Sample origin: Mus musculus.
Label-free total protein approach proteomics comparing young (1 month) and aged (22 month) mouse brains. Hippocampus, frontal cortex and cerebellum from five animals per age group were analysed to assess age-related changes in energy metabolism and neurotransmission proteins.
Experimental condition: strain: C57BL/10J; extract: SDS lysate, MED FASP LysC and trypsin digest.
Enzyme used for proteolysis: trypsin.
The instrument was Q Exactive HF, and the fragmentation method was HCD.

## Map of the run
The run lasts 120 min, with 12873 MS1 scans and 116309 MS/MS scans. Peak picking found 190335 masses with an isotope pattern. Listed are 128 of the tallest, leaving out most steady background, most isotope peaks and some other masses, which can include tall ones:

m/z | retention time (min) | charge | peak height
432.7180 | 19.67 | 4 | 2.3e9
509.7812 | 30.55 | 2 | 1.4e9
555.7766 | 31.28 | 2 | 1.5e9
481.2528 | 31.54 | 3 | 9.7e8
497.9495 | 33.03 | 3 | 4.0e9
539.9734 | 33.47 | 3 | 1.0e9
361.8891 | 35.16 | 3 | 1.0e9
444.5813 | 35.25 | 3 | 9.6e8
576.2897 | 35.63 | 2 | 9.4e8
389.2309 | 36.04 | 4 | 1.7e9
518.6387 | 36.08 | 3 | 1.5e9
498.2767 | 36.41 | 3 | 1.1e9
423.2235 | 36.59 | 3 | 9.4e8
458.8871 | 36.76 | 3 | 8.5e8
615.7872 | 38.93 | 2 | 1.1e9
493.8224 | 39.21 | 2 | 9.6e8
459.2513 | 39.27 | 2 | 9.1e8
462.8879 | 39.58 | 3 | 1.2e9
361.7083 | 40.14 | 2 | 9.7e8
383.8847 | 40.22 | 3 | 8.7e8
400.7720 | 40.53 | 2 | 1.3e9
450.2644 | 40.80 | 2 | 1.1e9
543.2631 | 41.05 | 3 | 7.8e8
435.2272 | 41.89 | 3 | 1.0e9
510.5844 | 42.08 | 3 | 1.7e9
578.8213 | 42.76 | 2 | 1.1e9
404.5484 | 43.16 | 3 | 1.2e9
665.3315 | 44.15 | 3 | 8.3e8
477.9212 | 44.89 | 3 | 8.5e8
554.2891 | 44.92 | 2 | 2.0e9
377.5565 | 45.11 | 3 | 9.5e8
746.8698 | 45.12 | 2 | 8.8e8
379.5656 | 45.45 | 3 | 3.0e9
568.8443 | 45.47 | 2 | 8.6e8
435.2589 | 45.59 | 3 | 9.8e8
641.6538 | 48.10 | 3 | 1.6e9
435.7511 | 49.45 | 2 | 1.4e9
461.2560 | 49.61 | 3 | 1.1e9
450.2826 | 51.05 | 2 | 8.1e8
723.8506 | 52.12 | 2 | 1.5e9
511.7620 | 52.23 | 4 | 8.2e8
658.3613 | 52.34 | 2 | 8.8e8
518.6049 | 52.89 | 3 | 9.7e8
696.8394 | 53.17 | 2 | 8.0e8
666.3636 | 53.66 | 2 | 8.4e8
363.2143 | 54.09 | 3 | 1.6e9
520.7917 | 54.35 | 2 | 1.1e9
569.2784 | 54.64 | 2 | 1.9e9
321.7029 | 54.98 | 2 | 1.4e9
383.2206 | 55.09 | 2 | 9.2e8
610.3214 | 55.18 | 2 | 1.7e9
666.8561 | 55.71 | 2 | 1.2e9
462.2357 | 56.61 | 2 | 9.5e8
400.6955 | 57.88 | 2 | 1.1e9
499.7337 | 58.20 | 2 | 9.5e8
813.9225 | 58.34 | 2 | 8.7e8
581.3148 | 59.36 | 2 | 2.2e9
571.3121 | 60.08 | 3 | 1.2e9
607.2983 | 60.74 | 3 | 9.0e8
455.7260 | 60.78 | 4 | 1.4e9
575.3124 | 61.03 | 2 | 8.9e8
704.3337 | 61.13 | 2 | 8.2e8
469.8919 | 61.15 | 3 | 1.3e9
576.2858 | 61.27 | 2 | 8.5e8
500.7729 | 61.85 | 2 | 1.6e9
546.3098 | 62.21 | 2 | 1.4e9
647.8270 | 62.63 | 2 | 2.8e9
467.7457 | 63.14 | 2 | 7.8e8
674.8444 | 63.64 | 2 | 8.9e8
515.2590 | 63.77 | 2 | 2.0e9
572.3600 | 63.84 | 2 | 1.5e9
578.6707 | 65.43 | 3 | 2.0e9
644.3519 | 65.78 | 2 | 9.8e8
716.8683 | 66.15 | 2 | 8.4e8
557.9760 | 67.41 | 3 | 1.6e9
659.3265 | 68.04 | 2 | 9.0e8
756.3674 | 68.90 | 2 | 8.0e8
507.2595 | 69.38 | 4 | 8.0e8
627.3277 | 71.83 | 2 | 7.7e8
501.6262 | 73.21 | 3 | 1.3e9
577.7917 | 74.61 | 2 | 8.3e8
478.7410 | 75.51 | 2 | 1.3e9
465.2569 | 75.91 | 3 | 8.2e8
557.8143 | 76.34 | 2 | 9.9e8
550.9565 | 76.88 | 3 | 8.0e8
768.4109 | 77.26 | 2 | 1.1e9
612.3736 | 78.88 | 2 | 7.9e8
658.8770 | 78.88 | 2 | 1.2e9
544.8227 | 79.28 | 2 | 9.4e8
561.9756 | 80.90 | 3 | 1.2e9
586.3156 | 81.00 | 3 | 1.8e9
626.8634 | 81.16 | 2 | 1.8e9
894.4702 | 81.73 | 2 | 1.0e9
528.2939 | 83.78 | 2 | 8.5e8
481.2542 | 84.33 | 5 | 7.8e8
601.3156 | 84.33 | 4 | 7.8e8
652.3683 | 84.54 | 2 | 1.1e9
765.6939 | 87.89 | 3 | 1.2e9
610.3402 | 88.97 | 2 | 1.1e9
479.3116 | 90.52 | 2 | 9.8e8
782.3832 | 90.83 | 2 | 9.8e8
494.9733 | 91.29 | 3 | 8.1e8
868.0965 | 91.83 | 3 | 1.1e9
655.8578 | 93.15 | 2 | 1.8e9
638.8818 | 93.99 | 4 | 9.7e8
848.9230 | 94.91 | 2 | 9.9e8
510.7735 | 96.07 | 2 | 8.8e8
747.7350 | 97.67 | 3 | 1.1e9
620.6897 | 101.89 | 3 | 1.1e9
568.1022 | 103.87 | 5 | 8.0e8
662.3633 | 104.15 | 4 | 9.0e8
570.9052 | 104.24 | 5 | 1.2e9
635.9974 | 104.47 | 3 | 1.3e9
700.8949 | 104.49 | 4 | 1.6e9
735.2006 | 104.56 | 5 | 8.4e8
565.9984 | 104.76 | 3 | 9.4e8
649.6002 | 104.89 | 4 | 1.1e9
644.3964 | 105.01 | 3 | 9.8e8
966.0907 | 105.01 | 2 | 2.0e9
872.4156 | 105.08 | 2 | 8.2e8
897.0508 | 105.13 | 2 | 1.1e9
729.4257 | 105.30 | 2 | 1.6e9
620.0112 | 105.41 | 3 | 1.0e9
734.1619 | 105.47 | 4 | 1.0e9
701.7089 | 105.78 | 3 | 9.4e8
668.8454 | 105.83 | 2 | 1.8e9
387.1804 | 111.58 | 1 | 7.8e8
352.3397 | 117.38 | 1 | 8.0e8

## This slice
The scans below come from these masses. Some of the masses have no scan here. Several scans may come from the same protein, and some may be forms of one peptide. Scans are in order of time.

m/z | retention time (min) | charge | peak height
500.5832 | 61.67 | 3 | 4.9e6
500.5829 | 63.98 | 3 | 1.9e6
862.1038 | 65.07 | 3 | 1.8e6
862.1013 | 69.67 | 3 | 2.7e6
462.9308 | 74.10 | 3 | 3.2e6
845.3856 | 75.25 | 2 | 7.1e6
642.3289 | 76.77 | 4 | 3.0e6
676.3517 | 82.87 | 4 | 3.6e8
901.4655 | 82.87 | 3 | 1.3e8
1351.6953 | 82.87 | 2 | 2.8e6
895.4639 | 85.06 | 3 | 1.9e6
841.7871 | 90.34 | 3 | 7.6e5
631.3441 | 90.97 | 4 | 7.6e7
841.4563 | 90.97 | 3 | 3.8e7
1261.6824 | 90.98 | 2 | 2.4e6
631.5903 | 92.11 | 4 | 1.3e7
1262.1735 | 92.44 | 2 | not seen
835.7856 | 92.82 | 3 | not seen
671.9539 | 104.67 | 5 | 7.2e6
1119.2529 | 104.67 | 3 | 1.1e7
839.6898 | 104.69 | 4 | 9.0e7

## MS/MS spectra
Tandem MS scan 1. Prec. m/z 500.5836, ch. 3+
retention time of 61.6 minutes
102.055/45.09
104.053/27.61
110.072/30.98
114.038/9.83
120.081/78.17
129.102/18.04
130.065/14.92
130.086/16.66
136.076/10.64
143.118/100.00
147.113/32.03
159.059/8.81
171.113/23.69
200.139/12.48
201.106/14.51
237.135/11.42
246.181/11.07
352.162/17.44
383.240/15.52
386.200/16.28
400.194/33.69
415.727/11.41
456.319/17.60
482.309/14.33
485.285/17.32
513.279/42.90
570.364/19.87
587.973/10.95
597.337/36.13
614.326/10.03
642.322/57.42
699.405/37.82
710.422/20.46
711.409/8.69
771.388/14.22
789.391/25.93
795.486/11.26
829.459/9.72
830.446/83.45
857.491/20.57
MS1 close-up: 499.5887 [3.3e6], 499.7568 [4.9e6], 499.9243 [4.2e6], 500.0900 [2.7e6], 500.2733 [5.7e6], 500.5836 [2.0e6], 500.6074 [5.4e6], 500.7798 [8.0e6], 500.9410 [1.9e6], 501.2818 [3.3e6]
Potential peptides:
- CTTDHISAAGPWLK (confidence 60%)
Peak assignments:
* 147.113 = y1
* 110.072 = imm H
* 129.102 = y1-18
* 130.086 = y1-17
* 829.459 = y8

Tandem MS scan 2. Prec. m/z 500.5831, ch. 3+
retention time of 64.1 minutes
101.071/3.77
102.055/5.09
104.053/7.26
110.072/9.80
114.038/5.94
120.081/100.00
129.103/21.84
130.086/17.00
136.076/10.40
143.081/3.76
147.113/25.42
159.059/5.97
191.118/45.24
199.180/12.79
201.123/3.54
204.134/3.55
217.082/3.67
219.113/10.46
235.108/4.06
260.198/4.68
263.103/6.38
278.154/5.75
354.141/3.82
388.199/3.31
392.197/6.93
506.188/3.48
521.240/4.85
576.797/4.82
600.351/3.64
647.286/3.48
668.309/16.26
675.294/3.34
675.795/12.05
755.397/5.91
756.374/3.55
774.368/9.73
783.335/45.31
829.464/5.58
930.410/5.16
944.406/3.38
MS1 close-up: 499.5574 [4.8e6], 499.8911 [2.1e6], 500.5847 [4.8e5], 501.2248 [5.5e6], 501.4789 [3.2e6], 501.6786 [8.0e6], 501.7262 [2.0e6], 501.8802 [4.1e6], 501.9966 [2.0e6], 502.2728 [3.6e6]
Potential peptides:
- CTTDHISAAGPWLK (confidence 90%)
Peak assignments:
* 147.113 = y1
* 129.103 = y1-18
* 130.086 = y1-17
* 668.309 = b13-18^2+
* 110.072 = imm H
* 829.464 = y8
* 260.198 = y2
* 600.351 = y5

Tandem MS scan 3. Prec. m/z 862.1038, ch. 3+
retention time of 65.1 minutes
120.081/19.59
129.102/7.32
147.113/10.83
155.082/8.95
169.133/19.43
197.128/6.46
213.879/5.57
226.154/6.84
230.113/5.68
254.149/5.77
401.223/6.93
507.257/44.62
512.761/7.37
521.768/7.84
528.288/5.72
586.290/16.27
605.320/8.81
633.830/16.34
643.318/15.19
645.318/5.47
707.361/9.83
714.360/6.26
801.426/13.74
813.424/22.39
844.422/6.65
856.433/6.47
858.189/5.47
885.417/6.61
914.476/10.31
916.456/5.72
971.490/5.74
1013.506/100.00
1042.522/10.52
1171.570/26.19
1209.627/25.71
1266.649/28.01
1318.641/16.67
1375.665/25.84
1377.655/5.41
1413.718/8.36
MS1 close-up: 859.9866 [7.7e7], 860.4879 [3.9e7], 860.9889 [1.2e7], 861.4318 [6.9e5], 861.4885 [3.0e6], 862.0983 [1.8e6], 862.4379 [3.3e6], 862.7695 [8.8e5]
Potential peptides:
- ANSVRN(deam)AVTQEFGPVPDTARYYK (confidence 95%)
Peak assignments:
* 1013.506 = y8
* 507.257 = y8^2+
* 1266.649 = y11
* 1171.570 = b11
* 1375.665 = b13
* 1209.627 = y10
* 813.424 = b8
* 120.081 = imm F
* 169.133 = internal-PV-28
* 1318.641 = b12
* 633.830 = y11^2+
* 586.290 = b11^2+
* 643.318 = b6
* 801.426 = y6
* 147.113 = y1
* 1042.522 = b10
* 914.476 = b9
* 707.361 = y12^2+
* 155.082 = internal-GP
* 605.320 = y10^2+
* 1413.718 = y12
* 521.768 = b10^2+
* 512.761 = b10-18^2+
* 129.102 = y1-18
* 401.223 = y6^2+
* 856.433 = p-17^3+
* 197.128 = internal-PV
* 714.360 = b7
* 254.149 = internal-GPV
* 971.490 = y17^2+
* 528.288 = b5
* 916.456 = y7
* 230.113 = internal-TQ

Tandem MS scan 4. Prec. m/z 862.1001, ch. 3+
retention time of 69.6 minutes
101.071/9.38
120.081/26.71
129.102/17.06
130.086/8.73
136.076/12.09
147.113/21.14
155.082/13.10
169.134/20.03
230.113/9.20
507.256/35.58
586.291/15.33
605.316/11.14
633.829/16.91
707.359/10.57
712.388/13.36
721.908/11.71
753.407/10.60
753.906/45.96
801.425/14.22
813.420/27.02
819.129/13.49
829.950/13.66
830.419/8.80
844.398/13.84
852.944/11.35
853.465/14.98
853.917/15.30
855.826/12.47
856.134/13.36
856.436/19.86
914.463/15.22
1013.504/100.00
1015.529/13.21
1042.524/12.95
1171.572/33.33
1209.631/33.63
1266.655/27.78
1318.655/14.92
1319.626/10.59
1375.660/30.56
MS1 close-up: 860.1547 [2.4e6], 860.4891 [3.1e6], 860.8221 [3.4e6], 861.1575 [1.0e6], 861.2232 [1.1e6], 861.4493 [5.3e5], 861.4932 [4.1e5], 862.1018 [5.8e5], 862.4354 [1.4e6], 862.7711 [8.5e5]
Same precursor as scan 3, but 4 min later. A modification may sit on another residue here, which would move the fragments between the two sites. The peaks in common include scan 3's y6, y8, y8^2+, y10, y10^2+, y11, y11^2+ and y12^2+.
Potential peptides:
- AN(deam)SVRNAVTQEFGPVPDTARYYK (confidence 50%)
- ANSVRN(deam)AVTQEFGPVPDTARYYK (confidence 35%)
Peak assignments (best match):
* 1013.504 = y8
* 507.256 = y8^2+
* 1209.631 = y10
* 1171.572 = b11
* 1375.660 = b13
* 1266.655 = y11
* 813.420 = b8
* 120.081 = imm F
* 147.113 = y1
* 129.102 = y1-18
* 633.829 = y11^2+
* 586.291 = b11^2+
* 914.463 = b9
* 1318.655 = b12
* 801.425 = y6
* 155.082 = internal-GP
* 1042.524 = b10
* 136.076 = imm Y
* 605.316 = y10^2+
* 707.359 = y12^2+
* 101.071 = imm Q
* 230.113 = internal-TQ
* 130.086 = y1-17

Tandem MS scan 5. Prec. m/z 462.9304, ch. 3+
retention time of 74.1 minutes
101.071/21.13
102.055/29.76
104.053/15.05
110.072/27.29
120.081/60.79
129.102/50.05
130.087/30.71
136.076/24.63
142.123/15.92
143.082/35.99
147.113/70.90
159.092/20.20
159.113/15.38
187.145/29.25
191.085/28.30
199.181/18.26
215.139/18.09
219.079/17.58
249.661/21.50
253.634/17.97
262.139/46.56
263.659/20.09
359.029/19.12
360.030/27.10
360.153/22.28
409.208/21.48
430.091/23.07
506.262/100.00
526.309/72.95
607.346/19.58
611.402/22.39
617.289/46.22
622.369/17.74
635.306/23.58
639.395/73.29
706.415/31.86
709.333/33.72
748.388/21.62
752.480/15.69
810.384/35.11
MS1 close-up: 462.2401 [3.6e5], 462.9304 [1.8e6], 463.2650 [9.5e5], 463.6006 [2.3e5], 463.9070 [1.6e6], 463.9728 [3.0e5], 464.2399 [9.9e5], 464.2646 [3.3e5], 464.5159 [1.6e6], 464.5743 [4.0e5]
Potential peptides:
- QRLQLLEPFDK (confidence 99%)
Peak assignments:
* 506.262 = y4
* 639.395 = b5
* 526.309 = b4
* 147.113 = y1
* 120.081 = imm F
* 129.102 = y1-18
* 262.139 = y2
* 617.289 = y5-18
* 130.087 = y1-17
* 102.055 = imm E
* 635.306 = y5
* 611.402 = a5
* 360.153 = internal-PFD
* 748.388 = y6
* 409.208 = y3
* 101.071 = a1
* 263.659 = b4^2+
* 253.634 = y4^2+
* 622.369 = b5-17
* 752.480 = b6

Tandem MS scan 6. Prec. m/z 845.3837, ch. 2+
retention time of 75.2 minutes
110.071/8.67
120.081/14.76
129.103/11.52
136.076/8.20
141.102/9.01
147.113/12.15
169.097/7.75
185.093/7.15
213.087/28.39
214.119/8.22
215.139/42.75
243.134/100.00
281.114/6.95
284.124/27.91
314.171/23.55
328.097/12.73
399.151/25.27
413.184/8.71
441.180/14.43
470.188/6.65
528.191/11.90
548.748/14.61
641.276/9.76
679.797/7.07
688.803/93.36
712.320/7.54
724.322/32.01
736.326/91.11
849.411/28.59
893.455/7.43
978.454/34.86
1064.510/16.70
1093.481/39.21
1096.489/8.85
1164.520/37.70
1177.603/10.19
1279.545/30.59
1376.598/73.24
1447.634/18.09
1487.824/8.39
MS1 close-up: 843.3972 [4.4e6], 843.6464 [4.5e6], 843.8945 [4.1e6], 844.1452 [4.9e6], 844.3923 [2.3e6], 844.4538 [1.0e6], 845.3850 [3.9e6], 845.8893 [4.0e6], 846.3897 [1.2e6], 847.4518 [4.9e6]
Potential peptides:
- LEAPDADELPRSDFD (confidence 99%)
Peak assignments:
* 243.134 = b2
* 688.803 = y12^2+
* 736.326 = y6
* 1376.598 = y12
* 215.139 = a2
* 1093.481 = y9
* 1164.520 = y10
* 978.454 = y8
* 724.322 = y13^2+
* 1279.545 = y11
* 849.411 = y7
* 213.087 = internal-PD
* 284.124 = internal-APD
* 399.151 = internal-PDAD
* 314.171 = b3
* 1447.634 = y13
* 120.081 = imm F
* 528.191 = internal-PDADE
* 641.276 = internal-PDADEL
* 141.102 = internal-AP-28
* 169.097 = internal-AP
* 712.320 = b7
* 185.093 = internal-PD-28
* 679.797 = y12-18^2+
* 281.114 = y2

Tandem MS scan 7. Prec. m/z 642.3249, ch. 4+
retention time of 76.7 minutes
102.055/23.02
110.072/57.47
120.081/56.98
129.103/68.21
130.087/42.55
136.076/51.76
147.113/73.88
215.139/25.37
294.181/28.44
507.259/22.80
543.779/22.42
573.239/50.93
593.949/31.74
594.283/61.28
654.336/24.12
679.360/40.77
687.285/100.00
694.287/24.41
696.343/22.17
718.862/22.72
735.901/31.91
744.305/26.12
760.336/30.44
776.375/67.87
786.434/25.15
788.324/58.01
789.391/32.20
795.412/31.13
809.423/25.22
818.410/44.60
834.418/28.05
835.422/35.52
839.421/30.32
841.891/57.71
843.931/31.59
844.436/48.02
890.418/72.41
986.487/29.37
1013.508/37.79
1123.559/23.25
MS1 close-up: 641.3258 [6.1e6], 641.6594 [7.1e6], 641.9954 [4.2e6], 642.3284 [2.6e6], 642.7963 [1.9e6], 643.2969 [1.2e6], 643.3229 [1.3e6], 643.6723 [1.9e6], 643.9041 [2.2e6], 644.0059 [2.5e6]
Potential peptides:
- AN(-nh3)SVRNAVTQEFGPVPDTARYYK (confidence 20%)
- ANSVRN(-nh3)AVTQEFGPVPDTARYYK (confidence 20%)
Peak assignments (best match):
* 147.113 = y1
* 129.103 = y1-18
* 120.081 = imm F
* 136.076 = imm Y
* 130.087 = y1-17
* 1013.508 = y8
* 795.412 = b8
* 294.181 = internal-PVP
* 102.055 = imm E
* 507.259 = y8^2+
* 696.343 = b7

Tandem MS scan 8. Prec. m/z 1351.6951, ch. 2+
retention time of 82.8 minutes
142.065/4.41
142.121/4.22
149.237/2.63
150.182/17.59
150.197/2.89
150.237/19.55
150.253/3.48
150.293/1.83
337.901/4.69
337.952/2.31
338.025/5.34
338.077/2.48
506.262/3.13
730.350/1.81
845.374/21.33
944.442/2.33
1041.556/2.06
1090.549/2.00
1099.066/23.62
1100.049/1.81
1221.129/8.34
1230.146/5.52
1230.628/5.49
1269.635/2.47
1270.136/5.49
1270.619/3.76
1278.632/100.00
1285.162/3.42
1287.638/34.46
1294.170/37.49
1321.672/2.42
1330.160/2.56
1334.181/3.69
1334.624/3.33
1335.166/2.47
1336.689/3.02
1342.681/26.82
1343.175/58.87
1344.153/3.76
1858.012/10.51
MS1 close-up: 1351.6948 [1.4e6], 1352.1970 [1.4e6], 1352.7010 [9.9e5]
Potential peptides:
- DSSGQRVDVSPTSQRLQLLEPFDK (confidence 90%)
Peak assignments:
* 1278.632 = b23^2+
* 1343.175 = p-17^2+
* 1294.170 = y23^2+
* 1342.681 = p-18^2+
* 1099.066 = b20^2+
* 845.374 = b8
* 1858.012 = y16
* 1221.129 = b22^2+
* 1270.136 = b23-17^2+
* 1285.162 = y23-18^2+
* 506.262 = y4
* 1269.635 = b23-18^2+
* 944.442 = b9
* 1090.549 = b20-17^2+
* 730.350 = b7

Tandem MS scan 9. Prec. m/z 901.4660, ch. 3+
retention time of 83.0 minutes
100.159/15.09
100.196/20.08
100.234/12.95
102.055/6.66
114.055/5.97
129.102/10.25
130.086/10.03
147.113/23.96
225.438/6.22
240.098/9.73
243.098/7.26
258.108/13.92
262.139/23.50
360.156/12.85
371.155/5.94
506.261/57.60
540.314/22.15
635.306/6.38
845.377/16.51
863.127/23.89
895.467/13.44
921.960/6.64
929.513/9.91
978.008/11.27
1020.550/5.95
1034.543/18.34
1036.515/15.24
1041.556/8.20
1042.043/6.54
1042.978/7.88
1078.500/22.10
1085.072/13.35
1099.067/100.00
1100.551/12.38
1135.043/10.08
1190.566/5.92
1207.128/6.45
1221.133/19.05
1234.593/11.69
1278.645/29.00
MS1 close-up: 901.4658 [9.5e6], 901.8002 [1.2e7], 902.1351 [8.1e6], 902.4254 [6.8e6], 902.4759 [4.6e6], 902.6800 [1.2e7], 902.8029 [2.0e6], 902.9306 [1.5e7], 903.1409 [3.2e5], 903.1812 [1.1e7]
Same neutral mass as scan 8, in a different charge state and at about the same time. Shared peaks include that scan's b8, b20^2+, b22^2+, b23^2+ and y4.
Potential peptides:
- DSSGQRVDVSPTSQRLQLLEPFDK (confidence 90%)
Peak assignments:
* 1099.067 = b20^2+
* 506.261 = y4
* 1278.645 = b23^2+
* 147.113 = y1
* 863.127 = y23^3+
* 262.139 = y2
* 1221.133 = b22^2+
* 1034.543 = b19^2+
* 845.377 = b8
* 895.467 = p-18^3+
* 360.156 = internal-PFD
* 978.008 = b18^2+
* 129.102 = y1-18
* 130.086 = y1-17
* 929.513 = y16^2+
* 102.055 = imm E
* 1207.128 = y21^2+
* 635.306 = y5

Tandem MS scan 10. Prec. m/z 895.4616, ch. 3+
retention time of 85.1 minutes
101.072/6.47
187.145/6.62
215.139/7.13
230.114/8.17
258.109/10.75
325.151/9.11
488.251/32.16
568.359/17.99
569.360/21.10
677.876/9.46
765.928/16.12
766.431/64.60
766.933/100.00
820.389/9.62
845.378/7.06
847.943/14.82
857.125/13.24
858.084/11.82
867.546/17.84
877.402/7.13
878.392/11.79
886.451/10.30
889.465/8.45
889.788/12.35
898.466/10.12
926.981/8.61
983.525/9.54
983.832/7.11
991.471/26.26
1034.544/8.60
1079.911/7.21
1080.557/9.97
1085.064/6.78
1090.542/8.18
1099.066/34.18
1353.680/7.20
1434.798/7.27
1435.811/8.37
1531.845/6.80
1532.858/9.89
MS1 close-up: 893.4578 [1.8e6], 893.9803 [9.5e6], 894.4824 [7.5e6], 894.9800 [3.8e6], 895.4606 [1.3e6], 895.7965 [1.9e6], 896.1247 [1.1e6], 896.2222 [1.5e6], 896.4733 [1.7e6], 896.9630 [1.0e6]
Potential peptides:
- DSSGQRVDVSPTSQRLQLLEPFD(-h2o)K (confidence 30%)
Peak assignments:
* 1099.066 = b20^2+
* 488.251 = y4
* 889.788 = p-17^3+
* 1034.544 = b19^2+
* 889.465 = p-18^3+
* 1090.542 = b20-17^2+
* 845.378 = b8
* 101.072 = imm Q

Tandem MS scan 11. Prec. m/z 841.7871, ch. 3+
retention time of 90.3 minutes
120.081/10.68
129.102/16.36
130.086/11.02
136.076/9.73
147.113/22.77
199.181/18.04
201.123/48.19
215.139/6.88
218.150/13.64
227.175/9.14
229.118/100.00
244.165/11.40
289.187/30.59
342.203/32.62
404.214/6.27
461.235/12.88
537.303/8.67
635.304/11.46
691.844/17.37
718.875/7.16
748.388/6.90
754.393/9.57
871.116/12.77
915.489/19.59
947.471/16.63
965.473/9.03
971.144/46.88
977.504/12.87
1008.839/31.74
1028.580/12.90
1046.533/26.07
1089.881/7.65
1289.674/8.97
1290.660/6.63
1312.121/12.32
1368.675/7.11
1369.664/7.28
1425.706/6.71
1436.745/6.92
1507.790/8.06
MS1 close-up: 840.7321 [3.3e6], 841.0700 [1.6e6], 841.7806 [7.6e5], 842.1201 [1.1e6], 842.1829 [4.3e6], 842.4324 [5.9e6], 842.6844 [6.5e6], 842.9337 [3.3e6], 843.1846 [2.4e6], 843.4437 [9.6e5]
Potential peptides:
- FRGHLDNISNN(deam)LLIGAINIENGK (confidence 20%)
- FRGHLDNISN(deam)NLLIGAINIENGK (confidence 20%)
- FRGHLDN(deam)ISNNLLIGAINIENGK (confidence 15%)
Peak assignments (best match):
* 147.113 = y1
* 915.489 = y9
* 691.844 = b12^2+
* 129.102 = y1-18
* 1028.580 = y10
* 635.304 = b11^2+
* 130.086 = y1-17
* 120.081 = imm F
* 748.388 = b13^2+

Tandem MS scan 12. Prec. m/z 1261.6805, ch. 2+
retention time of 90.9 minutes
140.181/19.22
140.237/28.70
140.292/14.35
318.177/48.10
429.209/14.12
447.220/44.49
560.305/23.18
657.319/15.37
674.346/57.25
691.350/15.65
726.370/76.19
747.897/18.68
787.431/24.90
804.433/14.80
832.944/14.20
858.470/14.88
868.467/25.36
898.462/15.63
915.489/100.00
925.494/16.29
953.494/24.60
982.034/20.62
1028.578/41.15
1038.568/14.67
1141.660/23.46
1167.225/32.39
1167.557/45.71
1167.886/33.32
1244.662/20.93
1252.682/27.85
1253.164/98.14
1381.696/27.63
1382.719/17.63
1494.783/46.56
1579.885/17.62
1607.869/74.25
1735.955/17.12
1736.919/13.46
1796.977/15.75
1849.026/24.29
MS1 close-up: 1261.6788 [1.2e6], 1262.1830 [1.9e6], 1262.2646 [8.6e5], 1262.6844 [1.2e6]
Potential peptides:
- FRGHLDNISNNLLIGAINIENGK (confidence 99%)
Peak assignments:
* 915.489 = y9
* 1253.164 = p-17^2+
* 726.370 = b6
* 1607.869 = b14
* 674.346 = y6
* 318.177 = y3
* 1494.783 = b13
* 447.220 = y4
* 1028.578 = y10
* 1252.682 = p-18^2+
* 1381.696 = b12
* 868.467 = b16^2+
* 787.431 = y7
* 953.494 = b8
* 1849.026 = b17
* 1141.660 = y11
* 560.305 = y5
* 982.034 = b18^2+
* 747.897 = b13^2+
* 1796.977 = y17
* 691.350 = b12^2+
* 898.462 = y9-17
* 657.319 = y6-17
* 858.470 = y8
* 804.433 = b14^2+
* 1038.568 = b19^2+
* 832.944 = b15^2+
* 429.209 = y4-18

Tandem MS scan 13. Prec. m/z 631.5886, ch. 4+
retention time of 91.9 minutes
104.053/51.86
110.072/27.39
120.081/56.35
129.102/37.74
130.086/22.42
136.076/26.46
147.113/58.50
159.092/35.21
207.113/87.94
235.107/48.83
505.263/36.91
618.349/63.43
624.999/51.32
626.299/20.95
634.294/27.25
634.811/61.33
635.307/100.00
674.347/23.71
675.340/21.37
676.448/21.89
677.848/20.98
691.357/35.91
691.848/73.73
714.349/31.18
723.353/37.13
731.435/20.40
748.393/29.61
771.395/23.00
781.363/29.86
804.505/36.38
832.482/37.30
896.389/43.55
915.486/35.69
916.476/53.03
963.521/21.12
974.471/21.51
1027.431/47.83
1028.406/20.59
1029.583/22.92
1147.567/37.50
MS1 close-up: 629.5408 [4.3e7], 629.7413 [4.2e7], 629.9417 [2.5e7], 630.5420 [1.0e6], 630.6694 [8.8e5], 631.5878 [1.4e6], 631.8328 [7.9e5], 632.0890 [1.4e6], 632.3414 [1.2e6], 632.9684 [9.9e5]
Potential peptides:
- FRGHLDNISN(deam)NLLIGAINIENGK (confidence 25%)
- FRGHLDNISNN(deam)LLIGAINIENGK (confidence 25%)
- FRGHLDN(deam)ISNNLLIGAINIENGK (confidence 20%)
- FRGHLDNISNNLLIGAINIEN(deam)GK (confidence 15%)
Peak assignments (best match):
* 635.307 = b11^2+
* 691.848 = b12^2+
* 147.113 = y1
* 120.081 = imm F
* 129.102 = y1-18
* 915.486 = y9
* 748.393 = b13^2+
* 110.072 = imm H
* 674.347 = y6
* 130.086 = y1-17
* 626.299 = b11-18^2+

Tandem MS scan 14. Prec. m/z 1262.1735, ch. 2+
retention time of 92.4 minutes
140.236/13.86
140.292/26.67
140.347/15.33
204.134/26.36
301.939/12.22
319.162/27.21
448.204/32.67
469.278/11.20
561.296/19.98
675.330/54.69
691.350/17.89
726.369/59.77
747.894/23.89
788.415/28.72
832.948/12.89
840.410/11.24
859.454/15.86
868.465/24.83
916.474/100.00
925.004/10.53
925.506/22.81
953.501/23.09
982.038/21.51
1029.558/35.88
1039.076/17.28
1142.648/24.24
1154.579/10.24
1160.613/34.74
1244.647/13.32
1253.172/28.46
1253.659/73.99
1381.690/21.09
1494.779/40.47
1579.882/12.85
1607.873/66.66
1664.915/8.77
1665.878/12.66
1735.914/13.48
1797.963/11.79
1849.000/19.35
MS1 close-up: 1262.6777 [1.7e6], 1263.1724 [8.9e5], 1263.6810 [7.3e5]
Compared with scan 12, this peptide measures about 0.99 Da heavier. The peaks in common include that scan's b12^2+, b13, b13^2+, b14, b15^2+, b16^2+, b17 and b18^2+. Shifted by that mass: scan 12's y3 to 319.162, y4 to 448.204, y5 to 561.296, y6 to 675.330, y7 to 788.415.
Potential peptides:
- FRGHLDNISNNLLIGAINIEN(deam)GK (confidence 99%)
Peak assignments:
* 916.474 = y9
* 1253.659 = p-17^2+
* 1607.873 = b14
* 726.369 = b6
* 675.330 = y6
* 1494.779 = b13
* 1029.558 = y10
* 1160.613 = b21^2+
* 448.204 = y4
* 788.415 = y7
* 1253.172 = p-18^2+
* 319.162 = y3
* 204.134 = y2
* 868.465 = b16^2+
* 1142.648 = y11
* 747.894 = b13^2+
* 953.501 = b8
* 925.506 = a8
* 982.038 = b18^2+
* 1381.690 = b12
* 561.296 = y5
* 1849.000 = b17
* 691.350 = b12^2+
* 859.454 = y8
* 1735.914 = b16
* 832.948 = b15^2+
* 1579.882 = a14
* 1797.963 = y17
* 840.410 = b7
* 925.004 = b17^2+
* 1154.579 = b10
* 1664.915 = b15

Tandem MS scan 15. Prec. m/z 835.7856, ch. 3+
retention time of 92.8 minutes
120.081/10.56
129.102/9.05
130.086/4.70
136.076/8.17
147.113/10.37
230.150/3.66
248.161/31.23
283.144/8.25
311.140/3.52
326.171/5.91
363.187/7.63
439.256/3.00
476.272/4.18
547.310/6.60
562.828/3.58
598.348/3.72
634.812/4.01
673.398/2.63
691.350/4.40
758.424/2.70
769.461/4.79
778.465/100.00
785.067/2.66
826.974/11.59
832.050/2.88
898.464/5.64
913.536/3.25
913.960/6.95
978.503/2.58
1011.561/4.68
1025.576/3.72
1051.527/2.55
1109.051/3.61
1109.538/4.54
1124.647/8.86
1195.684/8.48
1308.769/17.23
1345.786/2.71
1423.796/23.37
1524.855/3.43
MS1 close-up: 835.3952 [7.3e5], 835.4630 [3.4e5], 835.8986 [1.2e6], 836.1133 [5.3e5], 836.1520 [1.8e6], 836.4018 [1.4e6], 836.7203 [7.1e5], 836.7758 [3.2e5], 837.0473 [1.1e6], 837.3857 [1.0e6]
Potential peptides:
- FRGHLDNISNNLLIGAINIEN(-nh3)GK (confidence 20%)
- FRGHLDNISNNLLIGAIN(-nh3)IENGK (confidence 15%)
Peak assignments (best match):
* 120.081 = imm F
* 147.113 = y1
* 129.102 = y1-18
* 1124.647 = y11
* 898.464 = y9
* 130.086 = y1-17
* 1011.561 = y10
* 691.350 = b12^2+
* 634.812 = b11^2+
* 562.828 = y11^2+

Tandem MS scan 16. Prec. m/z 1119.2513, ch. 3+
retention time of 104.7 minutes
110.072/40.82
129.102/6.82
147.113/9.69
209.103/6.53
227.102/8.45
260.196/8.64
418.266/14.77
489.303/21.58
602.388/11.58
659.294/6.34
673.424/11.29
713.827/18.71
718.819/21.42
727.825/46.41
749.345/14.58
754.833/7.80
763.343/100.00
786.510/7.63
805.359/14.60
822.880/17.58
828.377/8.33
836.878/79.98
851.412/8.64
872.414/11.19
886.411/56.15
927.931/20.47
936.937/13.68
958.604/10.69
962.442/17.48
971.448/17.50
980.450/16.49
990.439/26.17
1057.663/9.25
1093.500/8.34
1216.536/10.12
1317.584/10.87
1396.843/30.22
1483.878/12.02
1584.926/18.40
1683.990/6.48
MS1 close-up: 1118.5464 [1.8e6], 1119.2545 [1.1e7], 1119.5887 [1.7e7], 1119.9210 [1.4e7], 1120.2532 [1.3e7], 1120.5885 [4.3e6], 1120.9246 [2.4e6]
Potential peptides:
- NFTGRNDANPETHAFVTSPEIVTALAIAGTLK (confidence 99%)
Peak assignments:
* 763.343 = b14^2+
* 836.878 = b15^2+
* 886.411 = b16^2+
* 727.825 = b13^2+
* 110.072 = imm H
* 1396.843 = y14
* 990.439 = b9
* 489.303 = y5
* 718.819 = b13-18^2+
* 927.931 = b17-18^2+
* 1584.926 = y16
* 971.448 = b18-18^2+
* 962.442 = a9
* 980.450 = b18^2+
* 418.266 = y4
* 805.359 = b7
* 936.937 = b17^2+
* 1483.878 = y15
* 602.388 = y6
* 673.424 = y7
* 1317.584 = b12
* 1216.536 = b11
* 147.113 = y1
* 1057.663 = y11
* 260.196 = y2
* 227.102 = internal-PE
* 1093.500 = b20^2+
* 754.833 = b14-17^2+
* 786.510 = y8
* 129.102 = y1-18
* 209.103 = internal-HA
* 1683.990 = y17
* 659.294 = b12^2+

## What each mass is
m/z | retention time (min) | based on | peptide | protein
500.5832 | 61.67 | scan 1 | CTTDHISAAGPWLK (uncertain) | Aco2, if the peptide is right
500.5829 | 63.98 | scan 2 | CTTDHISAAGPWLK | Aco2
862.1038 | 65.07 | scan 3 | ANSVRN(deam)AVTQEFGPVPDTARYYK | Aco2
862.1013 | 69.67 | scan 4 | AN(deam)SVRNAVTQEFGPVPDTARYYK (site uncertain) | Aco2
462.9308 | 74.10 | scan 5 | QRLQLLEPFDK | Aco2
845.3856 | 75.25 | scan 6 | LEAPDADELPRSDFD | Aco2
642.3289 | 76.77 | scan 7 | AN(-nh3)SVRNAVTQEFGPVPDTARYYK (only a guess) | Aco2, if the peptide is right
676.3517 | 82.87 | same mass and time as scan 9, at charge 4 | DSSGQRVDVSPTSQRLQLLEPFDK | Aco2
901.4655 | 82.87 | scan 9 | DSSGQRVDVSPTSQRLQLLEPFDK | Aco2
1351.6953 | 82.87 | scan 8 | DSSGQRVDVSPTSQRLQLLEPFDK | Aco2
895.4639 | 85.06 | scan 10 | DSSGQRVDVSPTSQRLQLLEPFD(-h2o)K (only a guess) | Aco2, if the peptide is right
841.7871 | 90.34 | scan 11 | FRGHLDNISNN(deam)LLIGAINIENGK (only a guess) | Aco2, if the peptide is right
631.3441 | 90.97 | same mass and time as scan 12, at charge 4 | FRGHLDNISNNLLIGAINIENGK | Aco2
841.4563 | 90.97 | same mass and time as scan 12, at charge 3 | FRGHLDNISNNLLIGAINIENGK | Aco2
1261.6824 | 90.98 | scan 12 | FRGHLDNISNNLLIGAINIENGK | Aco2
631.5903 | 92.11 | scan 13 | FRGHLDNISN(deam)NLLIGAINIENGK (site uncertain) | Aco2
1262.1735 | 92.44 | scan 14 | FRGHLDNISNNLLIGAINIEN(deam)GK | Aco2
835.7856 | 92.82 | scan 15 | FRGHLDNISNNLLIGAINIEN(-nh3)GK (only a guess) | Aco2, if the peptide is right
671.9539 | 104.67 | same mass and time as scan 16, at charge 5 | NFTGRNDANPETHAFVTSPEIVTALAIAGTLK | Aco2
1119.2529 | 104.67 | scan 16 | NFTGRNDANPETHAFVTSPEIVTALAIAGTLK | Aco2
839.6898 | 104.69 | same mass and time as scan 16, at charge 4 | NFTGRNDANPETHAFVTSPEIVTALAIAGTLK | Aco2

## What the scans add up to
- Scans 2, 3, 4, 5, 6, 8, 9, 12, 13, 14 and 16: 7 peptides of Aconitate hydratase, mitochondrial (Aco2, Q99KI0). These scans cover residues 475-506, 524-538, 550-573 and 592-651 of its 780 residues. Scans 1, 7, 10, 11 and 15 may belong here too.